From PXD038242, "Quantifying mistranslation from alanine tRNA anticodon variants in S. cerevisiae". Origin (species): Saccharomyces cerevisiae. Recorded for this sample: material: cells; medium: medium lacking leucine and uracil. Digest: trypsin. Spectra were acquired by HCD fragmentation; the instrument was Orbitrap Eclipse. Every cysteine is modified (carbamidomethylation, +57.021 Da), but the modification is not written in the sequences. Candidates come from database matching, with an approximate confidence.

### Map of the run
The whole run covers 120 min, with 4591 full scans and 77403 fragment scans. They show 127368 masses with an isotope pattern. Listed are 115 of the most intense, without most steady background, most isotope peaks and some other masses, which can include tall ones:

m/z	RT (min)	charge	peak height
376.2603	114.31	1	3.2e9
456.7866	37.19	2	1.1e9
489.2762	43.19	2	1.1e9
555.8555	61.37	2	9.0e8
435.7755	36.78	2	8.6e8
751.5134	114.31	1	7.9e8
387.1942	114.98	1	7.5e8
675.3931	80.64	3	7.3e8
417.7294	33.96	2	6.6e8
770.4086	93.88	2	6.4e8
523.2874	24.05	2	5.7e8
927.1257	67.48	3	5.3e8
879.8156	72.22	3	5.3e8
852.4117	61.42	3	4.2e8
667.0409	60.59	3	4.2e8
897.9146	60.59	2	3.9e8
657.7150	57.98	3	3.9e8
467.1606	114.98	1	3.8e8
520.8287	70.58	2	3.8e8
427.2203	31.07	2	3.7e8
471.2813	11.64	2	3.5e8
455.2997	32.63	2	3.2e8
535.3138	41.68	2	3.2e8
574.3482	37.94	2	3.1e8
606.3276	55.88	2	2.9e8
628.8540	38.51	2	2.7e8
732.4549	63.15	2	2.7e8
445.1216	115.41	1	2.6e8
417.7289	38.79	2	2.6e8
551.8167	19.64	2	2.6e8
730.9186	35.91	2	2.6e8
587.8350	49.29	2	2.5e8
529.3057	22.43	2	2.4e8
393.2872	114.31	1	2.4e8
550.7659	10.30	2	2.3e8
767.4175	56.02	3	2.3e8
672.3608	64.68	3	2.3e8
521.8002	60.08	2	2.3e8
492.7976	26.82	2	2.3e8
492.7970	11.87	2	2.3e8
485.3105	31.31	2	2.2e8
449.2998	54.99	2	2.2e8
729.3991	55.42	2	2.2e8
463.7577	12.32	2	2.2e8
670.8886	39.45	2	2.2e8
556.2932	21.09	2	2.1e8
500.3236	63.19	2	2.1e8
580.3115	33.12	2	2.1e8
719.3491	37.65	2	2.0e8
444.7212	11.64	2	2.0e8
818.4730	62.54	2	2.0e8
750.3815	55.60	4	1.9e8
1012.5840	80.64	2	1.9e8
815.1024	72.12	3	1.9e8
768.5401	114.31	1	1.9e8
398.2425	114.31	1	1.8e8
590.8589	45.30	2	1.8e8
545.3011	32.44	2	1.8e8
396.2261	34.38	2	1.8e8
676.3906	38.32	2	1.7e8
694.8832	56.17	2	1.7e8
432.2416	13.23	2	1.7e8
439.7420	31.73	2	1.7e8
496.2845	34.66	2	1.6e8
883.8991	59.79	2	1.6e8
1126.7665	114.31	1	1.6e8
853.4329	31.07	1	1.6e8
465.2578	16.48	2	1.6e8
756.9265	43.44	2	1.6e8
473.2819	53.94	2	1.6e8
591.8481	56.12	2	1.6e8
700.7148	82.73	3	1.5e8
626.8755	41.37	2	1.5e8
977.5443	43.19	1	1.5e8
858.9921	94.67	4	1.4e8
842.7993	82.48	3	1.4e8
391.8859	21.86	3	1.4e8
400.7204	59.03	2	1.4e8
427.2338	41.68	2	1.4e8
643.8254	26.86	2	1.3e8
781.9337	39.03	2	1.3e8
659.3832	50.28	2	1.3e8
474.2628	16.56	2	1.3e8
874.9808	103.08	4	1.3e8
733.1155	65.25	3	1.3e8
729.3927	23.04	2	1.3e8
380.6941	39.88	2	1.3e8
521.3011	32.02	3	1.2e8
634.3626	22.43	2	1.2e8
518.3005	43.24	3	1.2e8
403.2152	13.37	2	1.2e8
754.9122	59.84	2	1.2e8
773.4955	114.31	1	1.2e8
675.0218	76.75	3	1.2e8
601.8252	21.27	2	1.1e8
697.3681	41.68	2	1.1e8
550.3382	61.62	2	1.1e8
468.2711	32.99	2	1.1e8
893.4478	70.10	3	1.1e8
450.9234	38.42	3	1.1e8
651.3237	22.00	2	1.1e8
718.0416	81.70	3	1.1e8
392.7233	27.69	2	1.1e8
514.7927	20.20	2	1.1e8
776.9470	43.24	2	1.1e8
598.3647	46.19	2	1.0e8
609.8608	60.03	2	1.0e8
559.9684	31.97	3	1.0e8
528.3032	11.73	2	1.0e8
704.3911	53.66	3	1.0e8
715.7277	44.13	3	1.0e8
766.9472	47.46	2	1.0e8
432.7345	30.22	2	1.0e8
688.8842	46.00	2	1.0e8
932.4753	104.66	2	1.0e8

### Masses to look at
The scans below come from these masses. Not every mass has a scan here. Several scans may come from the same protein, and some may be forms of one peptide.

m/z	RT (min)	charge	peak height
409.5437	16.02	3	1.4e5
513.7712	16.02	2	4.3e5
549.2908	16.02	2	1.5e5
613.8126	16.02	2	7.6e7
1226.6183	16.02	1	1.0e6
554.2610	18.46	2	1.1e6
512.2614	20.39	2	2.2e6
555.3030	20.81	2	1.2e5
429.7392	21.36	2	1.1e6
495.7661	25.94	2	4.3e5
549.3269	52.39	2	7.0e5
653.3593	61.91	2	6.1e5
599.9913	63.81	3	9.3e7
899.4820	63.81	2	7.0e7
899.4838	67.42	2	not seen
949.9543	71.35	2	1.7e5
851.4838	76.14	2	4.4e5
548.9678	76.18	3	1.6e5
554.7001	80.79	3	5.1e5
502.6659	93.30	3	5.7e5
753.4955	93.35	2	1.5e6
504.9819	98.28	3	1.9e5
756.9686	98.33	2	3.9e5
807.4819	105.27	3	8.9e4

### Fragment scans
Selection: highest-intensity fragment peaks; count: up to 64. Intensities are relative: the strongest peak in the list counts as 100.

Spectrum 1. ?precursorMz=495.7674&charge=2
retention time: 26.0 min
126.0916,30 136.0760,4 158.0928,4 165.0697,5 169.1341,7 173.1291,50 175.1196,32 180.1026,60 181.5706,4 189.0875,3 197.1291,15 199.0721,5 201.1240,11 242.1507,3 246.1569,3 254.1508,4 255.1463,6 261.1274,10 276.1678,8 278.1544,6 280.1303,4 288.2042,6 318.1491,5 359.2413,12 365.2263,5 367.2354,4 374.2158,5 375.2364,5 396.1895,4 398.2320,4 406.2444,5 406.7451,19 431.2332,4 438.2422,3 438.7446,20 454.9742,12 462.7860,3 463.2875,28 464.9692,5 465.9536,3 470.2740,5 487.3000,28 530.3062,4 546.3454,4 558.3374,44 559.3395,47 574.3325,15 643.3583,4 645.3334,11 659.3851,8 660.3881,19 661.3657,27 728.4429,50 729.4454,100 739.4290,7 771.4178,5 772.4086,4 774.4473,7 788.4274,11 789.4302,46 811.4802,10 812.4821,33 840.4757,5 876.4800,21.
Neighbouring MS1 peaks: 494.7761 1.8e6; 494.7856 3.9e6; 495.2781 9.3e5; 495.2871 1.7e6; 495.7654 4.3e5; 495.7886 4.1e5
Assignments: 158.0928 [y1-NH3], 175.1196 [y1], 189.0875 [a2], 199.0721 [b2-H2O], 246.1569 [y2], 374.2158 [y3], 470.2740 [y4-NH3], 487.3000 [y4], 574.3325 [y5], 643.3583 [y6-H2O], 661.3657 [y6], 774.4473 [y7]
Peptide call: ESLSSLQAR, probability 90%
Source protein: Protein IVY1 (IVY1, Q04934)

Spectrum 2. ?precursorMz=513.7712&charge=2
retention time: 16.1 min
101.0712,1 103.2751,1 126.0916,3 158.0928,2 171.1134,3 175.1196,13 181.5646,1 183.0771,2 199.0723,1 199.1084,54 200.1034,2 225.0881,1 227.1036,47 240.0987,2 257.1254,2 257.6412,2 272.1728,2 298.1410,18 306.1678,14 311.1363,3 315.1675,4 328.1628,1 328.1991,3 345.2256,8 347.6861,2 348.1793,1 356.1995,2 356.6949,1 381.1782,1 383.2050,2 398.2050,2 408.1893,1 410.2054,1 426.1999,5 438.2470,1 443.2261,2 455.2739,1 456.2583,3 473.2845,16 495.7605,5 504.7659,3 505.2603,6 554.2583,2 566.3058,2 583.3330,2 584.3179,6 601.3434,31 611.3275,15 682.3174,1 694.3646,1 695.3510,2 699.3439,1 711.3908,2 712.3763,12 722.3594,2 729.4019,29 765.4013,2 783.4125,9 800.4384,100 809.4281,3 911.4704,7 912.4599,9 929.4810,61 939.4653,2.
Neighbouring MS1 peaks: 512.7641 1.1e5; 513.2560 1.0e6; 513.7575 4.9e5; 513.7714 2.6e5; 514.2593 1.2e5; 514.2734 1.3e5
Assignments: 101.0712 [immonium Q], 126.0916 [immonium K(ac)-NH3], 158.0928 [y1-NH3], 175.1196 [y1], 199.1084 [a2], 200.1034 [int(AQ)], 227.1036 [b2], 257.1254 [int(QQ)], 298.1410 [b3], 328.1628 [int(AQQ)], 328.1991 [y2-NH3], 345.2256 [y2], 356.6949 [y5-NH3²⁺], 398.2050 [a4], 408.1893 [b4-H2O], 426.1999 [b4], 455.2739 [y3-H2O], 456.2583 [y3-NH3], 473.2845 [y3], 504.7659 [parent-H2O²⁺], 505.2603 [parent-NH3²⁺], 554.2583 [b5], 583.3330 [y4-H2O], 584.3179 [y4-NH3], 601.3434 [y4], 682.3174 [b6], 712.3763 [y5-NH3], 729.4019 [y5], 783.4125 [y6-NH3], 800.4384 [y6], 911.4704 [y7-H2O], 912.4599 [y7-NH3], 929.4810 [y7]
Peptide call: PEAQQQK[Acetyl]R, probability 99%
Source protein: Small ribosomal subunit protein uS5 (RPS2, P25443)

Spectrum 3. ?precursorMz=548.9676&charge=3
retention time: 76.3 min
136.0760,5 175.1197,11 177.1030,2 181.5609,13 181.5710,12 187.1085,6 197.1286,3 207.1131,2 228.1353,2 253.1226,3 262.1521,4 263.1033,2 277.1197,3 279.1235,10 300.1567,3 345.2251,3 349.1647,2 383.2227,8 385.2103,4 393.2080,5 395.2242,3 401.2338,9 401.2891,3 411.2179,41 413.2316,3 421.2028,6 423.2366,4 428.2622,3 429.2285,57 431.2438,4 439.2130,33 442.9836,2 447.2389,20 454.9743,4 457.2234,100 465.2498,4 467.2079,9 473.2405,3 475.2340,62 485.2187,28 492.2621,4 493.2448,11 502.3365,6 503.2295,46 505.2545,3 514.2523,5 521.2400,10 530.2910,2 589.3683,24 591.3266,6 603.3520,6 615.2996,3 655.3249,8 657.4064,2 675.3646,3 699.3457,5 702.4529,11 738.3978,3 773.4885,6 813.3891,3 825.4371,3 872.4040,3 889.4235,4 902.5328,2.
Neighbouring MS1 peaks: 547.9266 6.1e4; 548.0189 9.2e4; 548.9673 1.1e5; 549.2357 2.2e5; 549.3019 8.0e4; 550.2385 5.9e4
Assignments: 175.1197 [y1], 187.1085 [a2], 385.2103 [b3], 401.2891 [y3], 502.3365 [y4], 514.2523 [b4], 589.3683 [y5], 615.2996 [b5], 702.4529 [y6], 773.4885 [y7], 872.4040 [b7], 902.5328 [y8]
Peptide call: DVK[Acetyl]ETQEALSTLLR, probability 80% / [Acetyl]-DVKETQEALSTLLR, probability 10%
Source protein: Protein IVY1 (IVY1, Q04934)

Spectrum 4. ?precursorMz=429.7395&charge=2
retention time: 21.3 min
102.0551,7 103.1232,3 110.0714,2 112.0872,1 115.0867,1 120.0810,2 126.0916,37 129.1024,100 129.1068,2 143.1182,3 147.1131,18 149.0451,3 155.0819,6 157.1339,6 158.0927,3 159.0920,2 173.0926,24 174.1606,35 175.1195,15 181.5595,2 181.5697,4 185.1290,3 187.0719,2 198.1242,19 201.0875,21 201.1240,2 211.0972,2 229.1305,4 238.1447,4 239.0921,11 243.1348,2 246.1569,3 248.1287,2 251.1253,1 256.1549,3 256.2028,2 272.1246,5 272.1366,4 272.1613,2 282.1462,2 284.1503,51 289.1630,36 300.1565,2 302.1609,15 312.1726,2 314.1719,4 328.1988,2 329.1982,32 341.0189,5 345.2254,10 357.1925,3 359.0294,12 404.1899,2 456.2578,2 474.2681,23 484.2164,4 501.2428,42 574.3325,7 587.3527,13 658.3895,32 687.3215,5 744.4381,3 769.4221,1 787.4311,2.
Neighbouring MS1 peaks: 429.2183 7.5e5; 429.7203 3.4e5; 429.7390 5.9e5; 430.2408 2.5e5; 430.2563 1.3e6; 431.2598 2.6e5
Assignments: 102.0551 [immonium E], 112.0872 [immonium R-NH3], 158.0927 [y1-NH3], 173.0926 [a2], 175.1195 [y1], 201.0875 [b2], 229.1305 [y2-NH3], 246.1569 [y2], 272.1246 [b3], 282.1462 [int(EVA-H2O)], 300.1565 [int(EVA)], 314.1719 [int(EAI)], 328.1988 [y3-NH3], 345.2254 [y3], 456.2578 [y4-H2O], 474.2681 [y4], 587.3527 [y5], 658.3895 [y6], 769.4221 [y7-H2O], 787.4311 [y7]
Peptide call: AEAIEVAR, probability 99%
Source protein: 2-(3-amino-3-carboxypropyl)histidine synthase subunit 1 (DPH1, P40487)

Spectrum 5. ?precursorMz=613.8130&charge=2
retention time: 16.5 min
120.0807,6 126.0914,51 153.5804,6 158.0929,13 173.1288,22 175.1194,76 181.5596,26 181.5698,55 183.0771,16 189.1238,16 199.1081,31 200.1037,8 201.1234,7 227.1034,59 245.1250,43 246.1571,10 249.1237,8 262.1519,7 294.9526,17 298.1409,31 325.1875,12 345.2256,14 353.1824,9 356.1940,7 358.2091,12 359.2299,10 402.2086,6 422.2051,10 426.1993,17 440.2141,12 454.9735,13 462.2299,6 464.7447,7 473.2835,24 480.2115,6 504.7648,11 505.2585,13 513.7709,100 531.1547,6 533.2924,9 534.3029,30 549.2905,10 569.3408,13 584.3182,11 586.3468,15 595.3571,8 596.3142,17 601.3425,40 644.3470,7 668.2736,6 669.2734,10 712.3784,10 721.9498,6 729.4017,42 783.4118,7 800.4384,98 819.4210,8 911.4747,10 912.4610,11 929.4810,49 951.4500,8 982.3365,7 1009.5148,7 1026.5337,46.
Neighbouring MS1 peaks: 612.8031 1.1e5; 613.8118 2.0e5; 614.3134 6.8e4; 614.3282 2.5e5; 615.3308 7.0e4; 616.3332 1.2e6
Relative to scan 2, this peptide measures about 200.08 Da heavier. The two peak together, so the shorter may have broken off the longer in the ion source. The peaks in common include that scan's y1, y2, y3, y4, y5, y6 and y7.
Assignments: 126.0914 [immonium K(ac)-NH3], 158.0929 [y1-NH3], 175.1194 [y1], 183.0771 [b2-H2O], 199.1081 [int(PE-CO)], 200.1037 [int(AQ)], 227.1034 [int(PE)], 298.1409 [b3], 345.2256 [y2], 426.1993 [int(PEAQ)], 473.2835 [y3], 480.2115 [b5-H2O], 504.7648 [y8-H2O²⁺], 505.2585 [y8-NH3²⁺], 513.7709 [y8²⁺], 549.2905 [y9²⁺], 584.3182 [y4-NH3], 601.3425 [y4], 712.3784 [y5-NH3], 729.4017 [y5], 783.4118 [y6-NH3], 800.4384 [y6], 911.4747 [y7-H2O], 912.4610 [y7-NH3], 929.4810 [y7], 1009.5148 [y8-NH3], 1026.5337 [y8]
Peptide call: [Acetyl]-SAPEAQQQK[Acetyl]R, probability 99%
Source protein: Small ribosomal subunit protein uS5 (RPS2, P25443)

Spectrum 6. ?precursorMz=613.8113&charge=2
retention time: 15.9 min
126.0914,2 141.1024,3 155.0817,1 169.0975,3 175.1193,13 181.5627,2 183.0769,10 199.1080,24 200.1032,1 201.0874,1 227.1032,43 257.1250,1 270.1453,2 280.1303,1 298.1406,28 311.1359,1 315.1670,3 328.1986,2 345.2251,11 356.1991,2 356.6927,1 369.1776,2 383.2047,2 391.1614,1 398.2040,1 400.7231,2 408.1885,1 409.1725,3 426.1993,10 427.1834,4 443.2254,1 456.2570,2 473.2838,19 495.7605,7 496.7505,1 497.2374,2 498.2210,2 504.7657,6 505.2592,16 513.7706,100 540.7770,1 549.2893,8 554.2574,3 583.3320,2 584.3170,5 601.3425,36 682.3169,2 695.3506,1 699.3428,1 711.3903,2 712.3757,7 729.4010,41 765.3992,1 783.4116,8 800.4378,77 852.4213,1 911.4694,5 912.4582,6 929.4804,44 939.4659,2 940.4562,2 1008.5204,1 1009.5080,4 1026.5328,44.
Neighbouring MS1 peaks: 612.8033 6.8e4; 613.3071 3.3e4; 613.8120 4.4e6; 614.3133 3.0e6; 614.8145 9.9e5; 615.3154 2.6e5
The same precursor as scan 5. Shared peaks include that scan's y3, y4, y5, y6, y7, y8, y8²⁺ and y9²⁺.
Assignments: 126.0914 [immonium K(ac)-NH3], 141.1024 [int(AP-CO)], 169.0975 [int(AP)], 175.1193 [y1], 183.0769 [b2-H2O], 199.1080 [int(PE-CO)], 200.1032 [int(AQ)], 201.0874 [b2], 227.1032 [int(PE)], 257.1250 [int(QQ)], 270.1453 [a3], 280.1303 [b3-H2O], 298.1406 [b3], 328.1986 [y2-NH3], 345.2251 [y2], 356.6927 [y5-NH3²⁺], 369.1776 [int(APEA)], 400.7231 [y6²⁺], 409.1725 [b4-H2O], 426.1993 [int(PEAQ)], 427.1834 [b4], 456.2570 [y3-NH3], 473.2838 [y3], 498.2210 [b5], 504.7657 [y8-H2O²⁺], 505.2592 [y8-NH3²⁺], 513.7706 [y8²⁺], 540.7770 [y9-NH3²⁺], 549.2893 [y9²⁺], 554.2574 [int(PEAQQ)], 583.3320 [y4-H2O], 584.3170 [y4-NH3], 601.3425 [y4], 682.3169 [int(PEAQQQ)], 712.3757 [y5-NH3], 729.4010 [y5], 783.4116 [y6-NH3], 800.4378 [y6], 911.4694 [y7-H2O], 912.4582 [y7-NH3], 929.4804 [y7], 1008.5204 [y8-H2O], 1009.5080 [y8-NH3], 1026.5328 [y8]
Peptide call: [Acetyl]-SAPEAQQQK[Acetyl]R, probability 99%
Source protein: Small ribosomal subunit protein uS5 (RPS2, P25443)

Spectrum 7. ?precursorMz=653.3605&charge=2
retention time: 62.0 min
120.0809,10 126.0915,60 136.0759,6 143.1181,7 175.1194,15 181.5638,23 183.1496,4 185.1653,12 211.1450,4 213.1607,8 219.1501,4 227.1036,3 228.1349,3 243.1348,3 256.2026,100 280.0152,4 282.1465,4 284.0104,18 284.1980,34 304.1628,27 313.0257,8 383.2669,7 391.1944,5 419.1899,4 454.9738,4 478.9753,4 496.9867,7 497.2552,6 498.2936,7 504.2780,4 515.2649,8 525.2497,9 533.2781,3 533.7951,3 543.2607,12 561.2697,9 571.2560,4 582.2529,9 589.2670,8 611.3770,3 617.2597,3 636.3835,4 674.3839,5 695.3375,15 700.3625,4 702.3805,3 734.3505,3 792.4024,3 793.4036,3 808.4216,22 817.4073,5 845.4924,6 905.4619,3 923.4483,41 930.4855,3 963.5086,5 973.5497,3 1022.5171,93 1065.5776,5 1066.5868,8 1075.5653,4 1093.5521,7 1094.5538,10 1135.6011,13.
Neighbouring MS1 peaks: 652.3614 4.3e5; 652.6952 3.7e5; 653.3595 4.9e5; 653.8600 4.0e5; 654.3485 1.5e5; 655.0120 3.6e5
Assignments: 126.0915 [immonium K(ac)-NH3], 136.0759 [immonium Y], 143.1181 [a1], 175.1194 [y1], 185.1653 [int(IV-CO)], 213.1607 [int(IV)], 256.2026 [a2], 284.1980 [b2], 304.1628 [y2], 383.2669 [b3], 419.1899 [y3], 498.2936 [b4], 582.2529 [y4], 611.3770 [b5], 695.3375 [y5], 808.4216 [y6], 923.4483 [y7], 1022.5171 [y8], 1135.6011 [y9]
Peptide call: K[Acetyl]IVDLIYDER, probability 99%
Source protein: Nitrosoguanidine resistance protein SNG1 (SNG1, P46950)

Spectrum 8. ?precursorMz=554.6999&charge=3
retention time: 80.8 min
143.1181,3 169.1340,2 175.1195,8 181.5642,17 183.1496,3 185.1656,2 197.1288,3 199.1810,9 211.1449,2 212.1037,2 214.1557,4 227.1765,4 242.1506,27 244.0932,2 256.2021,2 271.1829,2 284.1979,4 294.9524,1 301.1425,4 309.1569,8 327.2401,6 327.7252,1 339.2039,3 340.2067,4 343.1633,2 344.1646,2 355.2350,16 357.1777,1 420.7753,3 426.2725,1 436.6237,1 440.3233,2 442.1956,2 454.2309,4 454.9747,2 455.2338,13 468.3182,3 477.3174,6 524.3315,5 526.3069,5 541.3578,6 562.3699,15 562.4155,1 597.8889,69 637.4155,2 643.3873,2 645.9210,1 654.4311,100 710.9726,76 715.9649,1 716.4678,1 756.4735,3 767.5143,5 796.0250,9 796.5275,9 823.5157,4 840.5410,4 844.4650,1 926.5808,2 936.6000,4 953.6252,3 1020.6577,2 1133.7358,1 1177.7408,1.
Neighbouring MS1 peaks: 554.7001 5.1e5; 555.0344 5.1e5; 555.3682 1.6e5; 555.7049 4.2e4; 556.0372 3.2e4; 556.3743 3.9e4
Assignments: 143.1181 [immonium K(ac)], 175.1195 [y1], 183.1496 [int(IP-CO)], 199.1810 [int(II-CO)], 211.1449 [int(IP)], 214.1557 [a3], 227.1765 [int(II)], 242.1506 [b3], 256.2021 [int(K[Acetyl]L-CO)], 271.1829 [y4²⁺], 284.1979 [int(K[Acetyl]L)], 327.2401 [a4], 327.7252 [y5²⁺], 355.2350 [b4], 420.7753 [y7²⁺], 440.3233 [a5], 468.3182 [b5], 477.3174 [y8²⁺], 524.3315 [y4-NH3], 541.3578 [y4], 562.3699 [y9²⁺], 597.8889 [y10²⁺], 637.4155 [y5-NH3], 645.9210 [y11-NH3²⁺], 710.9726 [y12²⁺], 767.5143 [y13²⁺], 796.0250 [y14²⁺], 796.5275 [y14²⁺ iso1], 823.5157 [y7-NH3], 840.5410 [y7], 936.6000 [y8-NH3], 953.6252 [y8], 1177.7408 [y10-NH3]
Peptide call: AGIIIAK[Acetyl]LSVIPIRR, probability 99%
Source protein: Small ribosomal subunit protein uS5 (RPS2, P25443)

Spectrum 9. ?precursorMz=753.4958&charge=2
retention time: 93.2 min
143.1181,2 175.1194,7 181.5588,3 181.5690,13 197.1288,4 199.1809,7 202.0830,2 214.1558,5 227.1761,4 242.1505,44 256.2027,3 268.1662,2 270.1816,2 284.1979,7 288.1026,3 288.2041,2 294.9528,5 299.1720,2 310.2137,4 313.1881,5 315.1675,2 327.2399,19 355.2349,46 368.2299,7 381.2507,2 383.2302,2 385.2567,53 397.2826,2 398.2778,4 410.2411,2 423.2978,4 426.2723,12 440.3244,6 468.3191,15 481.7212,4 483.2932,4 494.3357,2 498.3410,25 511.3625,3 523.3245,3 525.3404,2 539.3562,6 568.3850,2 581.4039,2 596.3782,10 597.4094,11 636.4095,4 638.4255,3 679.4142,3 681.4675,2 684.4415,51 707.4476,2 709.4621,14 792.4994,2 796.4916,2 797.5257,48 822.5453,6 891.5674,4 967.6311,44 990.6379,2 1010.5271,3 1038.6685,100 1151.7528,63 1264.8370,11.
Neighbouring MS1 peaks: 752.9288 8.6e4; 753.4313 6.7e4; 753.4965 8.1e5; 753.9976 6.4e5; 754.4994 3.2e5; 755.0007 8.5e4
Relative to scan 8, the neutral mass is about 156.10 Da lighter. Recurring here: that scan's b3, b4, b5 and y1. Shifted by that mass: scan 8's y4 to 385.2567 (y3 here), y7 to 684.4415 (y6 here), y8 to 797.5257 (y7 here).
Assignments: 143.1181 [immonium K(ac)], 175.1194 [y1], 199.1809 [int(II-CO)], 214.1558 [a3], 227.1761 [int(II)], 242.1505 [b3], 256.2027 [int(K[Acetyl]L-CO)], 284.1979 [int(K[Acetyl]L)], 288.2041 [y2], 310.2137 [int(VIP)], 327.2399 [a4], 355.2349 [b4], 368.2299 [y3-NH3], 385.2567 [y3], 397.2826 [int(GIII)], 423.2978 [int(VIPI)], 440.3244 [a5], 468.3191 [b5], 498.3410 [y4], 511.3625 [a6], 539.3562 [b6], 597.4094 [y5], 681.4675 [a7], 684.4415 [y6], 709.4621 [b7], 797.5257 [y7], 822.5453 [b8], 891.5674 [b9-H2O], 967.6311 [y8], 990.6379 [b10-H2O], 1038.6685 [y9], 1151.7528 [y10], 1264.8370 [y11]
Peptide call: AGIIIAK[Acetyl]LSVIPIR, probability 99%
Source protein: Small ribosomal subunit protein uS5 (RPS2, P25443)

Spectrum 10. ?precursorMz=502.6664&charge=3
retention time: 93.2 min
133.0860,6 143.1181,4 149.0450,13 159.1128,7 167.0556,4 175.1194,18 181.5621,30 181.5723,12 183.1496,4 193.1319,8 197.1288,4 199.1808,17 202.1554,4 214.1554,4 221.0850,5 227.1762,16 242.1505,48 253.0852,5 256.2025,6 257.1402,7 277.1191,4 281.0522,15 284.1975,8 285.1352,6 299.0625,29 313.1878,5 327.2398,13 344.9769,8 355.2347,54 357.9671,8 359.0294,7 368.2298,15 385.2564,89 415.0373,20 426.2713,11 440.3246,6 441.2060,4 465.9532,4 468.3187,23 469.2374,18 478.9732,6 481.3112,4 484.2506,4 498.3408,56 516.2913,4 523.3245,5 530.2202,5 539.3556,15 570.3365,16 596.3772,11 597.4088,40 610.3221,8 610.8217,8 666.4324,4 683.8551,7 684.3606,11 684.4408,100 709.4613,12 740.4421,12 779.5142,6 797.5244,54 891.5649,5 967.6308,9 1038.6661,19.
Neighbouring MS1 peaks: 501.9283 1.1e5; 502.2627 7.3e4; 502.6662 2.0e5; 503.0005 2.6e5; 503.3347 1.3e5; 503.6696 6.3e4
Same neutral mass as scan 9, in a different charge state and at about the same time. Shared peaks include that scan's y1, y3, y4, y5, y6, y7, y8 and y9.
Assignments: 143.1181 [immonium K(ac)], 175.1194 [y1], 193.1319 [y3²⁺], 199.1808 [int(II-CO)], 214.1554 [a3], 227.1762 [int(II)], 242.1505 [b3], 256.2025 [int(K[Acetyl]L-CO)], 284.1975 [int(K[Acetyl]L)], 327.2398 [a4], 355.2347 [b4], 368.2298 [y3-NH3], 385.2564 [y3], 440.3246 [a5], 468.3187 [b5], 481.3112 [y4-NH3], 498.3408 [y4], 539.3556 [b6], 597.4088 [y5], 666.4324 [b13²⁺], 684.4408 [y6], 709.4613 [b7], 779.5142 [y7-H2O], 797.5244 [y7], 891.5649 [b9-H2O], 967.6308 [y8], 1038.6661 [y9]
Peptide call: AGIIIAK[Acetyl]LSVIPIR, probability 99%
Source protein: Small ribosomal subunit protein uS5 (RPS2, P25443)

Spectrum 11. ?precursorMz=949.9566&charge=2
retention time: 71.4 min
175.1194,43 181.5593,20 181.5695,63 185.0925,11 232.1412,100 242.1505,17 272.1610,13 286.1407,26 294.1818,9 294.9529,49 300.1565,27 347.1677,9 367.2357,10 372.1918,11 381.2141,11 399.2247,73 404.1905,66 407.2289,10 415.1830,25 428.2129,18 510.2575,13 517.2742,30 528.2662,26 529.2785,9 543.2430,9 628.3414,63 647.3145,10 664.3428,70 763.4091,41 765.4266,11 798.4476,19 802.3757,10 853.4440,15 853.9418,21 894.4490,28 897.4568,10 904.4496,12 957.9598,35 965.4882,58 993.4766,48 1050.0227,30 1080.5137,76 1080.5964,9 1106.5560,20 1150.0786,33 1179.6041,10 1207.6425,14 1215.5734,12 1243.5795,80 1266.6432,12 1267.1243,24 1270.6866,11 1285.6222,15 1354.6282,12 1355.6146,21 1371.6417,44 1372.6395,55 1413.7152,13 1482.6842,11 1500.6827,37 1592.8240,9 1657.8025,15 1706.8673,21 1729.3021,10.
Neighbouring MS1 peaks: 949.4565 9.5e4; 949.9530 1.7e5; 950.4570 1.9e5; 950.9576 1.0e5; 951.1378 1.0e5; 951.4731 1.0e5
Assignments: 175.1194 [y1], 232.1412 [y2], 272.1610 [int(K[Acetyl]E-CO)], 286.1407 [int(DK[Acetyl])], 300.1565 [int(K[Acetyl]E)], 347.1677 [y3], 381.2141 [b3-H2O], 399.2247 [b3], 404.1905 [y4], 415.1830 [int(DK[Acetyl]E)], 428.2129 [int(K[Acetyl]EQ)], 510.2575 [b4-H2O], 517.2742 [y5], 528.2662 [b4], 543.2430 [int(DK[Acetyl]EQ)], 647.3145 [y6-NH3], 664.3428 [y6], 763.4091 [y7], 894.4490 [y8], 965.4882 [y9], 1080.5137 [y10], 1243.5795 [y11], 1371.6417 [y12], 1372.6395 [y12 iso1], 1482.6842 [y13-H2O], 1500.6827 [y13]
Peptide call: LDK[Acetyl]EQYDAMVFIGDGR, probability 95%
Source protein: 2-(3-amino-3-carboxypropyl)histidine synthase subunit 1 (DPH1, P40487)

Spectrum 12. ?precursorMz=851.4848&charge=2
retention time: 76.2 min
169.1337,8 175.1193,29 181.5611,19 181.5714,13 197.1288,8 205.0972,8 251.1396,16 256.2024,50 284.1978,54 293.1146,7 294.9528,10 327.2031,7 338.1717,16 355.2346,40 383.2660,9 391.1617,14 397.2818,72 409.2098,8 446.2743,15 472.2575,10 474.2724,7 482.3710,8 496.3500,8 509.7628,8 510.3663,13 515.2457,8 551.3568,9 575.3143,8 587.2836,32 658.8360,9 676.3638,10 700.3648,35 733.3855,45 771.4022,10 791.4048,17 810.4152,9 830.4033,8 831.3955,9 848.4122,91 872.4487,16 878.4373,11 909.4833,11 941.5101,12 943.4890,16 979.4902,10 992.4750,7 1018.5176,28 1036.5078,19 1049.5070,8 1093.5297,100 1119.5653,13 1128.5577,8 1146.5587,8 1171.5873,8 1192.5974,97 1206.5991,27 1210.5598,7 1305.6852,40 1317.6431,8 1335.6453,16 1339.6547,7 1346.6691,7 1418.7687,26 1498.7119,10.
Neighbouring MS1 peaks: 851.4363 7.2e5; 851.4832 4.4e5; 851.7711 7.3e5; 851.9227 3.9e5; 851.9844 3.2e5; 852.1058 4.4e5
Assignments: 175.1193 [y1], 256.2024 [a2], 284.1978 [b2], 327.2031 [int(IVGG)], 383.2660 [int(LIVG)], 397.2818 [b3], 482.3710 [a4], 510.3663 [b4], 791.4048 [y7], 878.4373 [y8], 979.4902 [y9], 1036.5078 [y10], 1093.5297 [y11], 1192.5974 [y12], 1305.6852 [y13], 1418.7687 [y14]
Peptide call: K[Acetyl]LLIVGGTSPSGLFDR, probability 99%
Source protein: tRNA wybutosine-synthesizing protein 4 (PPM2, Q08282)

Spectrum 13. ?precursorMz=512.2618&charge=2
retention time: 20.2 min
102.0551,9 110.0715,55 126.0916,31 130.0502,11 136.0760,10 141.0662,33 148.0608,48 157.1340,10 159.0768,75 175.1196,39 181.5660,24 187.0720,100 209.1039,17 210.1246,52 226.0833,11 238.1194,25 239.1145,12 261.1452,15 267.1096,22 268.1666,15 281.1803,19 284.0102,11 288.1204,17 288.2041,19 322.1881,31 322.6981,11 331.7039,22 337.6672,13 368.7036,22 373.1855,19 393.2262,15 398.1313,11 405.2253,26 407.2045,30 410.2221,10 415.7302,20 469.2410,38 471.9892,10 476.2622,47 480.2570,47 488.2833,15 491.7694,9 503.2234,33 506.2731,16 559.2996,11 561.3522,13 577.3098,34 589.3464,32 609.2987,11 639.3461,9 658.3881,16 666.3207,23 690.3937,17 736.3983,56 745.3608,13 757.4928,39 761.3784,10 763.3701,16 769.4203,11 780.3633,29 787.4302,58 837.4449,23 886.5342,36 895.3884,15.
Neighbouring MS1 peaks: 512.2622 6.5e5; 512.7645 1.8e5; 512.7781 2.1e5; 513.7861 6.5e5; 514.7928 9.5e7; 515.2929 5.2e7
Assignments: 102.0551 [immonium E], 110.0715 [immonium H], 126.0916 [immonium K(ac)-NH3], 130.0502 [y1-H2O], 148.0608 [y1], 159.0768 [a2], 187.0720 [b2], 261.1452 [y2], 288.1204 [b3], 322.1881 [int(HAI)], 337.6672 [b6-H2O²⁺], 368.7036 [y6²⁺], 373.1855 [b7-H2O²⁺], 405.2253 [int(PK[Acetyl]H)], 410.2221 [y7-H2O²⁺], 469.2410 [y4], 476.2622 [int(PK[Acetyl]HA)], 506.2731 [int(TPK[Acetyl]H)], 589.3464 [int(PK[Acetyl]HAI)], 639.3461 [y5], 736.3983 [y6], 745.3608 [b7-H2O], 763.3701 [b7], 837.4449 [y7]
Peptide call: GETPK[Acetyl]HAIE, probability 99%
Source protein: 2-(3-amino-3-carboxypropyl)histidine synthase subunit 1 (DPH1, P40487)

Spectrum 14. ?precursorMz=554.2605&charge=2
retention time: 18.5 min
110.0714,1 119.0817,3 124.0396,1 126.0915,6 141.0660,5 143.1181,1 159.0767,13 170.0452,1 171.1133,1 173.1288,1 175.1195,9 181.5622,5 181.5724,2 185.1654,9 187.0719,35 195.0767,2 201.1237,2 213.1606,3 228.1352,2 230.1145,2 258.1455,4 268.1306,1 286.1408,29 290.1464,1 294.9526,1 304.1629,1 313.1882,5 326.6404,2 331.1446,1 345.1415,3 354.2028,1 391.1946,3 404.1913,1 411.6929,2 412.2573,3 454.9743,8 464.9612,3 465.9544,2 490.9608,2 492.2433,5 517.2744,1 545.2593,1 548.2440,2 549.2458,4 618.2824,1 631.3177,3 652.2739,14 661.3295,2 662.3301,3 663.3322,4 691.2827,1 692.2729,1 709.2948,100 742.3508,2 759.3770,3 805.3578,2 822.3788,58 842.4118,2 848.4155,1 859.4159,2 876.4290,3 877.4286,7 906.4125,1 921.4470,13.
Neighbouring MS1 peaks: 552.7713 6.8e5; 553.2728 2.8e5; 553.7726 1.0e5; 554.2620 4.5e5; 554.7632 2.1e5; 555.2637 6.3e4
Assignments: 143.1181 [int(LG-CO)], 159.0767 [a2], 171.1133 [int(LG)], 175.1195 [y1], 185.1654 [int(VL-CO)], 187.0719 [b2], 213.1606 [int(VL)], 258.1455 [a3], 268.1306 [b3-H2O], 286.1408 [b3], 304.1629 [y2], 326.6404 [y5²⁺], 331.1446 [int(LGC)], 391.1946 [y3], 411.6929 [y7²⁺], 492.2433 [y4], 545.2593 [parent-H2O²⁺], 652.2739 [y5], 691.2827 [y6-H2O], 692.2729 [y6-NH3], 709.2948 [y6], 805.3578 [y7-NH3], 822.3788 [y7], 921.4470 [y8]
Peptide call: GEVLGCTSER, probability 99%
Source protein: 2-(3-amino-3-carboxypropyl)histidine synthase subunit 1 (DPH1, P40487)

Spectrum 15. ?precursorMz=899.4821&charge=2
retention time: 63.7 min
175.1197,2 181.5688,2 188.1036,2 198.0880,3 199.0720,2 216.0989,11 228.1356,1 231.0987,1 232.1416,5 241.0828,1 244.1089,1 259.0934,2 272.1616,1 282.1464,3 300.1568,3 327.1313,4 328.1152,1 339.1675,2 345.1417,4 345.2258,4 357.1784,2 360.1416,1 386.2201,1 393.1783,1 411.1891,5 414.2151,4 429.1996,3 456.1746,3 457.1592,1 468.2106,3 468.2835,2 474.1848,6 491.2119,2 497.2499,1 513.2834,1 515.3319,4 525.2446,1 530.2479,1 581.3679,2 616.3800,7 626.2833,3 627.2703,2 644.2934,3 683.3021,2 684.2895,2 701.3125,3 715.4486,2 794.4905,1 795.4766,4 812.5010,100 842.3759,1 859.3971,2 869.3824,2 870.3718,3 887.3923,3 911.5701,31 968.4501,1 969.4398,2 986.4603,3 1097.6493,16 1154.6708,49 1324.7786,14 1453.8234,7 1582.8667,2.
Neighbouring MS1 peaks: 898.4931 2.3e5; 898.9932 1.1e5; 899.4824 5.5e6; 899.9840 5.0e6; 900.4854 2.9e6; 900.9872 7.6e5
Assignments: 175.1197 [y1], 188.1036 [a2], 198.0880 [b2-H2O], 199.0720 [b2-NH3], 216.0989 [b2], 228.1356 [int(K[Acetyl]G)], 231.0987 [int(TE)], 232.1416 [y2], 241.0828 [int(EE-H2O)], 244.1089 [int(GW)], 259.0934 [int(EE)], 272.1616 [int(TK[Acetyl])], 282.1464 [int(EK[Acetyl]-H2O)], 300.1568 [int(EK[Acetyl])], 327.1313 [b3-H2O], 328.1152 [b3-NH3], 339.1675 [int(EK[Acetyl]G-H2O)], 345.1417 [b3], 345.2258 [y3], 357.1784 [int(EK[Acetyl]G)], 360.1416 [int(TEE)], 411.1891 [int(EEK[Acetyl]-H2O)], 414.2151 [int(K[Acetyl]GW)], 429.1996 [int(EEK[Acetyl])], 456.1746 [b4-H2O], 457.1592 [b4-NH3], 468.2835 [int(PVTK[Acetyl])], 474.1848 [b4], 513.2834 [int(K[Acetyl]GWV)], 515.3319 [y4], 530.2479 [int(TEEK[Acetyl])], 581.3679 [int(PVTK[Acetyl]L)], 616.3800 [y5], 626.2833 [b5-H2O], 627.2703 [b5-NH3], 644.2934 [b5], 683.3021 [b6-H2O], 684.2895 [b6-NH3], 701.3125 [b6], 715.4486 [y6], 794.4905 [y7-H2O], 795.4766 [y7-NH3], 812.5010 [y7], 859.3971 [a7], 869.3824 [b7-H2O], 870.3718 [b7-NH3], 887.3923 [b7], 911.5701 [y8], 968.4501 [b8-H2O], 969.4398 [b8-NH3], 986.4603 [b8], 1097.6493 [y9], 1154.6708 [y10], 1324.7786 [y11], 1453.8234 [y12], 1582.8667 [y13]
Peptide call: NTEEK[Acetyl]GWVPVTK[Acetyl]LGR, probability 90%
Source protein: Small ribosomal subunit protein uS5 (RPS2, P25443)

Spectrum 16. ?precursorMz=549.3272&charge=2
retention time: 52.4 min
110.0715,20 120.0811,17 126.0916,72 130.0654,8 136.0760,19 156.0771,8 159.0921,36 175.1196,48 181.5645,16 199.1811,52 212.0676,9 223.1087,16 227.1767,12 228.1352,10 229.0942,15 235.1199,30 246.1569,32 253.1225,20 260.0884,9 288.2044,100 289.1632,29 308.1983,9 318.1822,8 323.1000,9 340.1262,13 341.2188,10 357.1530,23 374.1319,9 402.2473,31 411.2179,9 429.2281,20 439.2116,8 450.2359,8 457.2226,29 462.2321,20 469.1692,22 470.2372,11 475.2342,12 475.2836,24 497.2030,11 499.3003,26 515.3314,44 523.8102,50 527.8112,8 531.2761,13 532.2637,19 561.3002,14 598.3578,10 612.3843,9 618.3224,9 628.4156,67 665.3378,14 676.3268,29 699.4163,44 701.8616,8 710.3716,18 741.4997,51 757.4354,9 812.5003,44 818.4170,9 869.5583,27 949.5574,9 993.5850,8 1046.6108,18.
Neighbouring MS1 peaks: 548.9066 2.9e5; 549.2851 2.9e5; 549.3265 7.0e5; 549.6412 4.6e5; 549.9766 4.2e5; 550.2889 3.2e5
Assignments: 175.1196 [y1], 212.0676 [b2-NH3], 228.1352 [int(IGG)], 229.0942 [b2], 289.1632 [y3], 340.1262 [b3-NH3], 341.2188 [int(LIGG)], 357.1530 [b3], 402.2473 [y4], 470.2372 [b4], 515.3314 [y5], 628.4156 [y6], 741.4997 [y7], 869.5583 [y8]
Peptide call: NNQLLLIGGR, probability 99%
Source protein: tRNA wybutosine-synthesizing protein 4 (PPM2, Q08282)

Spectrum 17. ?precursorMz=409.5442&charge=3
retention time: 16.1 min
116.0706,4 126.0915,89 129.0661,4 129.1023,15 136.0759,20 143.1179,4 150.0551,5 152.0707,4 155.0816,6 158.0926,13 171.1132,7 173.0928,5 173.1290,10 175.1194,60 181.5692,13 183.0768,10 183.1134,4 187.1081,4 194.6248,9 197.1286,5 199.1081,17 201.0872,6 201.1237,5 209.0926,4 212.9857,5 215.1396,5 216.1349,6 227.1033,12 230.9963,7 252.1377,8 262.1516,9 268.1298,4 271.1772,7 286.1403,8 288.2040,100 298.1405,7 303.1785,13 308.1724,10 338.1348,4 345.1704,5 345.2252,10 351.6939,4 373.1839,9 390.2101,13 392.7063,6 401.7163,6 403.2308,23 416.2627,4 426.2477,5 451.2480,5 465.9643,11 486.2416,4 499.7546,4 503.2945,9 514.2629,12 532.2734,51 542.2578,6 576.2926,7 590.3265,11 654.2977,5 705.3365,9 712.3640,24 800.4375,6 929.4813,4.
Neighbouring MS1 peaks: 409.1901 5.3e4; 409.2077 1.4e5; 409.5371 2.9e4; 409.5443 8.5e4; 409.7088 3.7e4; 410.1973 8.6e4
The same neutral mass as scan 5, at another charge and at about the same time. Recurring here: scan 5's b3, y1, y2, y6 and y7.
Assignments: 126.0915 [immonium K(ac)-NH3], 143.1179 [immonium K(ac)], 158.0926 [y1-NH3], 173.0928 [a2], 175.1194 [y1], 183.0768 [b2-H2O], 201.0872 [b2], 298.1405 [b3], 345.2252 [y2], 800.4375 [y6], 929.4813 [y7]
Peptide call: [Acetyl]-SAPEAQQQK[Acetyl]R, probability 95%
Source protein: Small ribosomal subunit protein uS5 (RPS2, P25443)

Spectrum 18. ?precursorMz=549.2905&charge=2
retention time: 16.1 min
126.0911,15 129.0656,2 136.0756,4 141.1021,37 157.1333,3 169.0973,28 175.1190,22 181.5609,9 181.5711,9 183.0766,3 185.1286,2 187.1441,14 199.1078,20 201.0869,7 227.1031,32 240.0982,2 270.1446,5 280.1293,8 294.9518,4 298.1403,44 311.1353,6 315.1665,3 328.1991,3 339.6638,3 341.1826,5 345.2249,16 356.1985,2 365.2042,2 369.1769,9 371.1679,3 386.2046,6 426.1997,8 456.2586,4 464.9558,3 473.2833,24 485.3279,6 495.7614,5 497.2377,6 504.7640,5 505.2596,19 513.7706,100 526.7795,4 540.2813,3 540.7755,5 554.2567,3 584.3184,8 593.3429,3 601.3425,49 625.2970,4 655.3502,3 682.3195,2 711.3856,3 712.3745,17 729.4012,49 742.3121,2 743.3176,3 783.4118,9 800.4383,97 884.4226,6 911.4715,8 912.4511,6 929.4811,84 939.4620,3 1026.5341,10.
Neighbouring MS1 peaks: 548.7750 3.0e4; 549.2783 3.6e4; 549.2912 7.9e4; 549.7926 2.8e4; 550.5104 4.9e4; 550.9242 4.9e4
Relative to scan 2, this peptide measures about 71.04 Da heavier. The two peak together, so the shorter may have broken off the longer in the ion source. Shared peaks include scan 2's y1, y2, y3, y4, y5, y6 and y7. Shifted by that mass: scan 2's b2 to 298.1403 (b3 here), b3 to 369.1769 (b4 here), b4 to 497.2377 (b5 here), b5 to 625.2970 (b6 here).
Assignments: 126.0911 [immonium K(ac)-NH3], 141.1021 [a2], 169.0973 [b2], 175.1190 [y1], 183.0766 [int(EA-H2O)], 199.1078 [int(PE-CO)], 201.0869 [int(EA)], 227.1031 [int(PE)], 270.1446 [a3], 280.1293 [b3-H2O], 298.1403 [b3], 328.1991 [y2-NH3], 341.1826 [a4], 345.2249 [y2], 365.2042 [y5²⁺], 369.1769 [b4], 426.1997 [int(PEAQ)], 456.2586 [y3-NH3], 473.2833 [y3], 497.2377 [b5], 504.7640 [y8-H2O²⁺], 505.2596 [y8-NH3²⁺], 513.7706 [y8²⁺], 540.2813 [parent-H2O²⁺], 540.7755 [parent-NH3²⁺], 554.2567 [int(PEAQQ)], 584.3184 [y4-NH3], 601.3425 [y4], 625.2970 [b6], 682.3195 [int(PEAQQQ)], 712.3745 [y5-NH3], 729.4012 [y5], 783.4118 [y6-NH3], 800.4383 [y6], 911.4715 [y7-H2O], 912.4511 [y7-NH3], 929.4811 [y7], 1026.5341 [y8]
Peptide call: APEAQQQK[Acetyl]R, probability 99%
Source protein: Small ribosomal subunit protein uS5 (RPS2, P25443)

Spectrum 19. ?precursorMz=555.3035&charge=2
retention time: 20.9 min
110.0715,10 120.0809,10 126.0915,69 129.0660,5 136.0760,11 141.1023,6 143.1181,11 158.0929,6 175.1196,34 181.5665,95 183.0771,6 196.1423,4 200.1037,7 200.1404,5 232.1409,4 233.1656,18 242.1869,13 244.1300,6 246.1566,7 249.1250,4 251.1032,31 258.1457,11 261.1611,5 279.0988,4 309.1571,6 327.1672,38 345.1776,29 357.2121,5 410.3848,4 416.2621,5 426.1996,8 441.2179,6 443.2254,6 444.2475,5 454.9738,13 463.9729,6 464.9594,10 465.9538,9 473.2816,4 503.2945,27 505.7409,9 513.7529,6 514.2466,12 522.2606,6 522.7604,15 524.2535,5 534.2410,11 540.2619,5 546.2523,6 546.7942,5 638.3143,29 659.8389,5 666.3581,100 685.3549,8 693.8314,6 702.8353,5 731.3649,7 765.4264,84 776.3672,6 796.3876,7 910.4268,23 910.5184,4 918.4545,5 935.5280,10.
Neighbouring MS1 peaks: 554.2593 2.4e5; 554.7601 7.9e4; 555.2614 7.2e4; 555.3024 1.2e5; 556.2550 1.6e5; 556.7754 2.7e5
Assignments: 126.0915 [immonium K(ac)-NH3], 136.0760 [immonium Y], 143.1181 [immonium K(ac)], 158.0929 [y1-NH3], 175.1196 [y1], 246.1566 [y2], 327.1672 [b3-H2O], 345.1776 [b3], 357.2121 [int(SK[Acetyl]V)], 416.2621 [y3], 444.2475 [b4], 503.2945 [y4], 546.7942 [parent-NH3²⁺], 666.3581 [y5], 765.4264 [y6], 918.4545 [b8-NH3], 935.5280 [y7]
Peptide call: SSK[Acetyl]VYSK[Acetyl]AR, probability 90%
Source protein: Protein IVY1 (IVY1, Q04934)

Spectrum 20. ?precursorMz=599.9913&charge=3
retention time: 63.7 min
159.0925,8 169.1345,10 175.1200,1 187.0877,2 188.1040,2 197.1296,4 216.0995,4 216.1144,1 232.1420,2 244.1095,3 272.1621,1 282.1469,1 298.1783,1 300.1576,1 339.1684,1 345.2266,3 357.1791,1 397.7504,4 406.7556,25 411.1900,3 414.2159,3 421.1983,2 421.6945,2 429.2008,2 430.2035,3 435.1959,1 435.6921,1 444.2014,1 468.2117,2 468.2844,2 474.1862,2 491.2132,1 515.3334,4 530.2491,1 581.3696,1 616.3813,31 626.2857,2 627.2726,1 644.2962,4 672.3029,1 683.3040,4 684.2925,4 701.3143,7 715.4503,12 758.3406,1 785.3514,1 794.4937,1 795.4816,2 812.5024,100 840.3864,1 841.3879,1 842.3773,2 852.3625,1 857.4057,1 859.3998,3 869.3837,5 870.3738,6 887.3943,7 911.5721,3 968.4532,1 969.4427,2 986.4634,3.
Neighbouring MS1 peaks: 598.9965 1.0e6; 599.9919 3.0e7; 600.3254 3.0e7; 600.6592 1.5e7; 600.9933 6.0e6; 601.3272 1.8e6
Same neutral mass as scan 15, in a different charge state and at about the same time. Recurring here: scan 15's y1, y2, y3, y4, y5, y6, y7 and y8.
Assignments: 159.0925 [immonium W], 169.1345 [int(VP-CO)], 175.1200 [y1], 188.1040 [a2], 197.1296 [int(VP)], 216.0995 [b2], 216.1144 [int(GW-CO)], 232.1420 [y2], 244.1095 [int(GW)], 272.1621 [int(TK[Acetyl])], 282.1469 [int(EK[Acetyl]-H2O)], 298.1783 [int(PVT)], 300.1576 [int(EK[Acetyl])], 339.1684 [int(EK[Acetyl]G-H2O)], 345.2266 [y3], 357.1791 [int(EK[Acetyl]G)], 397.7504 [y7-H2O²⁺], 406.7556 [y7²⁺], 411.1900 [int(EEK[Acetyl]-H2O)], 414.2159 [int(K[Acetyl]GW)], 429.2008 [int(EEK[Acetyl])], 435.1959 [b7-H2O²⁺], 435.6921 [b7-NH3²⁺], 444.2014 [b7²⁺], 468.2844 [int(PVTK[Acetyl])], 474.1862 [b4], 515.3334 [y4], 530.2491 [int(TEEK[Acetyl])], 581.3696 [int(PVTK[Acetyl]L)], 616.3813 [y5], 626.2857 [b5-H2O], 644.2962 [b5], 683.3040 [b6-H2O], 684.2925 [b6-NH3], 701.3143 [b6], 715.4503 [y6], 794.4937 [y7-H2O], 795.4816 [y7-NH3], 812.5024 [y7], 859.3998 [a7], 869.3837 [b7-H2O], 870.3738 [b7-NH3], 887.3943 [b7], 911.5721 [y8], 968.4532 [b8-H2O], 969.4427 [b8-NH3], 986.4634 [b8]
Peptide call: NTEEK[Acetyl]GWVPVTK[Acetyl]LGR, probability 90%
Source protein: Small ribosomal subunit protein uS5 (RPS2, P25443)

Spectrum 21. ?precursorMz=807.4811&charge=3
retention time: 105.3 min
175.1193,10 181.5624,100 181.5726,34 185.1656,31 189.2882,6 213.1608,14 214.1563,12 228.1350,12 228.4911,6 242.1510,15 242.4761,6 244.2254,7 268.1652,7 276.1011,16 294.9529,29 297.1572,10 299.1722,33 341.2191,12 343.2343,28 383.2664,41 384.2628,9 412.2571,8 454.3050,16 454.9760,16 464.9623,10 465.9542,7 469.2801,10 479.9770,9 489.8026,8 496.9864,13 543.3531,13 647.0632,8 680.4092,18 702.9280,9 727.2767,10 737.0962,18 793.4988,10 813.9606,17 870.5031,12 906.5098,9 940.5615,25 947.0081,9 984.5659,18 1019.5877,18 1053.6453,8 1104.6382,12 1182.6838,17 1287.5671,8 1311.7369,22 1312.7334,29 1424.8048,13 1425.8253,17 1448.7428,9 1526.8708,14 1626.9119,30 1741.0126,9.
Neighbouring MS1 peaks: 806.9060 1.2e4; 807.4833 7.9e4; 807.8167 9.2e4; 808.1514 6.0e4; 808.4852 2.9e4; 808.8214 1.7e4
Assignments: 185.1656 [a2], 213.1608 [b2], 214.1563 [int(K[Acetyl]A-CO)], 228.1350 [int(GK[Acetyl])], 242.1510 [int(K[Acetyl]A)], 299.1722 [int(K[Acetyl]AG)], 341.2191 [b6²⁺], 343.2343 [y3], 383.2664 [b3], 412.2571 [int(AGK[Acetyl]I)], 454.3050 [b4], 469.2801 [int(K[Acetyl]AGK[Acetyl])], 489.8026 [b9-H2O²⁺], 543.3531 [y5], 680.4092 [y6], 793.4988 [y7], 813.9606 [y14²⁺], 870.5031 [y15²⁺], 940.5615 [y8], 1019.5877 [y18²⁺], 1053.6453 [y9], 1104.6382 [y19²⁺], 1182.6838 [y10], 1311.7369 [y11], 1312.7334 [y11 iso1], 1424.8048 [y12], 1626.9119 [y14], 1741.0126 [b15]
Peptide call: LVK[Acetyl]AGK[Acetyl]ITTIEEIFLHSLPVK, probability 90%
Source protein: Small ribosomal subunit protein uS5 (RPS2, P25443)

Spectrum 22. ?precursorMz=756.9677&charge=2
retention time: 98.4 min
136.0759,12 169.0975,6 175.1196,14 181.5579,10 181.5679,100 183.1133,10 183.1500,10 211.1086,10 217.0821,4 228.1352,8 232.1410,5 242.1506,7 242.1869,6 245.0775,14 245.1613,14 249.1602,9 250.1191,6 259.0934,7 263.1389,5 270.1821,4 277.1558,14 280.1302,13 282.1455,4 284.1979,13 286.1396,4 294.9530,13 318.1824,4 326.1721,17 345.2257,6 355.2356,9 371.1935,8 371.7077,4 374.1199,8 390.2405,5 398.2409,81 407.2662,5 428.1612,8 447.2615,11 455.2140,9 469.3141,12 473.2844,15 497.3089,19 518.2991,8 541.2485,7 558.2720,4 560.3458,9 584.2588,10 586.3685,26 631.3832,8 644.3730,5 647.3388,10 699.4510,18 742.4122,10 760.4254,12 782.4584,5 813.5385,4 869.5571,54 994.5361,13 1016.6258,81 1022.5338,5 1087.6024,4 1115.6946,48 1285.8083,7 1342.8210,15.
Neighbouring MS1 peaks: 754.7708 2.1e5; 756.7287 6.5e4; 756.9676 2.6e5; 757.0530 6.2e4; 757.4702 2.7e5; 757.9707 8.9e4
Assignments: 175.1196 [y1], 211.1086 [b2-NH3], 228.1352 [b2], 232.1410 [y2], 242.1506 [int(LGA)], 242.1869 [int(K[Acetyl]V-CO)], 270.1821 [int(K[Acetyl]V)], 284.1979 [int(GLI)], 318.1824 [int(FGL)], 345.2257 [y3], 355.2356 [int(ILGA)], 398.2409 [b3], 469.3141 [a4], 473.2844 [y5], 497.3089 [b4], 586.3685 [y6], 644.3730 [b5], 699.4510 [y7], 869.5571 [y9], 1016.6258 [y10], 1115.6946 [y11], 1285.8083 [y12], 1342.8210 [y13]
Peptide call: K[Acetyl]GK[Acetyl]VFGLILGALGR, probability 90%
Source protein: 2-(3-amino-3-carboxypropyl)histidine synthase subunit 1 (DPH1, P40487)

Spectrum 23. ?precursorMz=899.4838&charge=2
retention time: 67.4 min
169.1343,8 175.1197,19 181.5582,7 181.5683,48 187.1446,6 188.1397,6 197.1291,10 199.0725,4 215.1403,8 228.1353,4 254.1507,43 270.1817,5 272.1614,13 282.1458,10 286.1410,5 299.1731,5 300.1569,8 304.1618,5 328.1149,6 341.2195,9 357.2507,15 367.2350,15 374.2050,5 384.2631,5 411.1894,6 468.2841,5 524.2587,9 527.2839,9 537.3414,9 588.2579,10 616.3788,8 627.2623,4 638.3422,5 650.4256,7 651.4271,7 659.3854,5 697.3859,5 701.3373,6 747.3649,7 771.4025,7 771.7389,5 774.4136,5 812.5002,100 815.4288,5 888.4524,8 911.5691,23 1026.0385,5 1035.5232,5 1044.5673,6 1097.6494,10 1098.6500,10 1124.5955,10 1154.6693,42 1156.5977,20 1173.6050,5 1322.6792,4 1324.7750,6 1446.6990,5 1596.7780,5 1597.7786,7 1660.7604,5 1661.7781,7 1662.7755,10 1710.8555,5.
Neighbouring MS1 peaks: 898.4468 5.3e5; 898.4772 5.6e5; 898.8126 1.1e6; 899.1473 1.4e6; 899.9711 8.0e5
The same neutral mass as scan 20, in a different charge state, but 4 min later. Shared peaks include that scan's y1, y5, y7 and y8.
Assignments: 175.1197 [y1], 199.0725 [b2-NH3], 328.1149 [b3-NH3], 341.2195 [int(K[Acetyl]LG)], 468.2841 [int(PVTK[Acetyl])], 616.3788 [y5], 627.2623 [b5-NH3], 812.5002 [y7], 911.5691 [y8], 1097.6494 [y9], 1098.6500 [y9 iso1], 1154.6693 [y10], 1324.7750 [y11]
Peptide call: NTEEK[Acetyl]GWVPVTK[Acetyl]LGR, probability 90%
Source protein: Small ribosomal subunit protein uS5 (RPS2, P25443)

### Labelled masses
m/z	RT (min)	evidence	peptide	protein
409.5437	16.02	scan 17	[Acetyl]-SAPEAQQQK[Acetyl]R	RPS2
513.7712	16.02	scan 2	PEAQQQK[Acetyl]R	RPS2
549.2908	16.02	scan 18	APEAQQQK[Acetyl]R	RPS2
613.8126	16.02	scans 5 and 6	[Acetyl]-SAPEAQQQK[Acetyl]R	RPS2
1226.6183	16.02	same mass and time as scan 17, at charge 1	[Acetyl]-SAPEAQQQK[Acetyl]R	RPS2
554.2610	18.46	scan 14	GEVLGCTSER	DPH1
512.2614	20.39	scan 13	GETPK[Acetyl]HAIE	DPH1
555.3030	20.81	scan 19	SSK[Acetyl]VYSK[Acetyl]AR	IVY1
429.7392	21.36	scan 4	AEAIEVAR	DPH1
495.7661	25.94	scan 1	ESLSSLQAR	IVY1
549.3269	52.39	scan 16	NNQLLLIGGR	PPM2
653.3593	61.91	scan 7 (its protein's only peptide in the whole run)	K[Acetyl]IVDLIYDER	SNG1 (rests on one peptide)
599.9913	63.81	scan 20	NTEEK[Acetyl]GWVPVTK[Acetyl]LGR	RPS2
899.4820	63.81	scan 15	NTEEK[Acetyl]GWVPVTK[Acetyl]LGR	RPS2
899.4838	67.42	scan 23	NTEEK[Acetyl]GWVPVTK[Acetyl]LGR	RPS2
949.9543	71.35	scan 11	LDK[Acetyl]EQYDAMVFIGDGR	DPH1
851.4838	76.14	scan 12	K[Acetyl]LLIVGGTSPSGLFDR	PPM2
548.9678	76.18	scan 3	DVK[Acetyl]ETQEALSTLLR (site uncertain)	IVY1
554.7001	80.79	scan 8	AGIIIAK[Acetyl]LSVIPIRR	RPS2
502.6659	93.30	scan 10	AGIIIAK[Acetyl]LSVIPIR	RPS2
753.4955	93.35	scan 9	AGIIIAK[Acetyl]LSVIPIR	RPS2
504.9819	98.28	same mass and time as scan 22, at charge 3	K[Acetyl]GK[Acetyl]VFGLILGALGR	DPH1
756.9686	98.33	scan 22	K[Acetyl]GK[Acetyl]VFGLILGALGR	DPH1
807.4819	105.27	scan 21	LVK[Acetyl]AGK[Acetyl]ITTIEEIFLHSLPVK	RPS2

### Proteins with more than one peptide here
- Scans 1, 3 and 19: 3 peptides of Protein IVY1 (IVY1, Q04934). These scans cover residues 73-81, 104-117 and 238-246 of its 453 residues.
- Scans 2, 5, 6, 8, 9, 10, 15, 17, 18, 20, 21 and 23: 7 peptides of Small ribosomal subunit protein uS5 (RPS2, P25443). These scans cover residues 2-11, 29-64 and 127-141 of its 254 residues.
- Scans 4, 11, 13, 14 and 22: 5 peptides of 2-(3-amino-3-carboxypropyl)histidine synthase subunit 1 (DPH1, P40487). These scans cover residues 234-259, 299-320 and 417-425 of its 425 residues.
- Scans 12 and 16: 2 peptides of tRNA wybutosine-synthesizing protein 4 (PPM2, Q08282). These scans cover residues 451-460 and 609-624 of its 695 residues.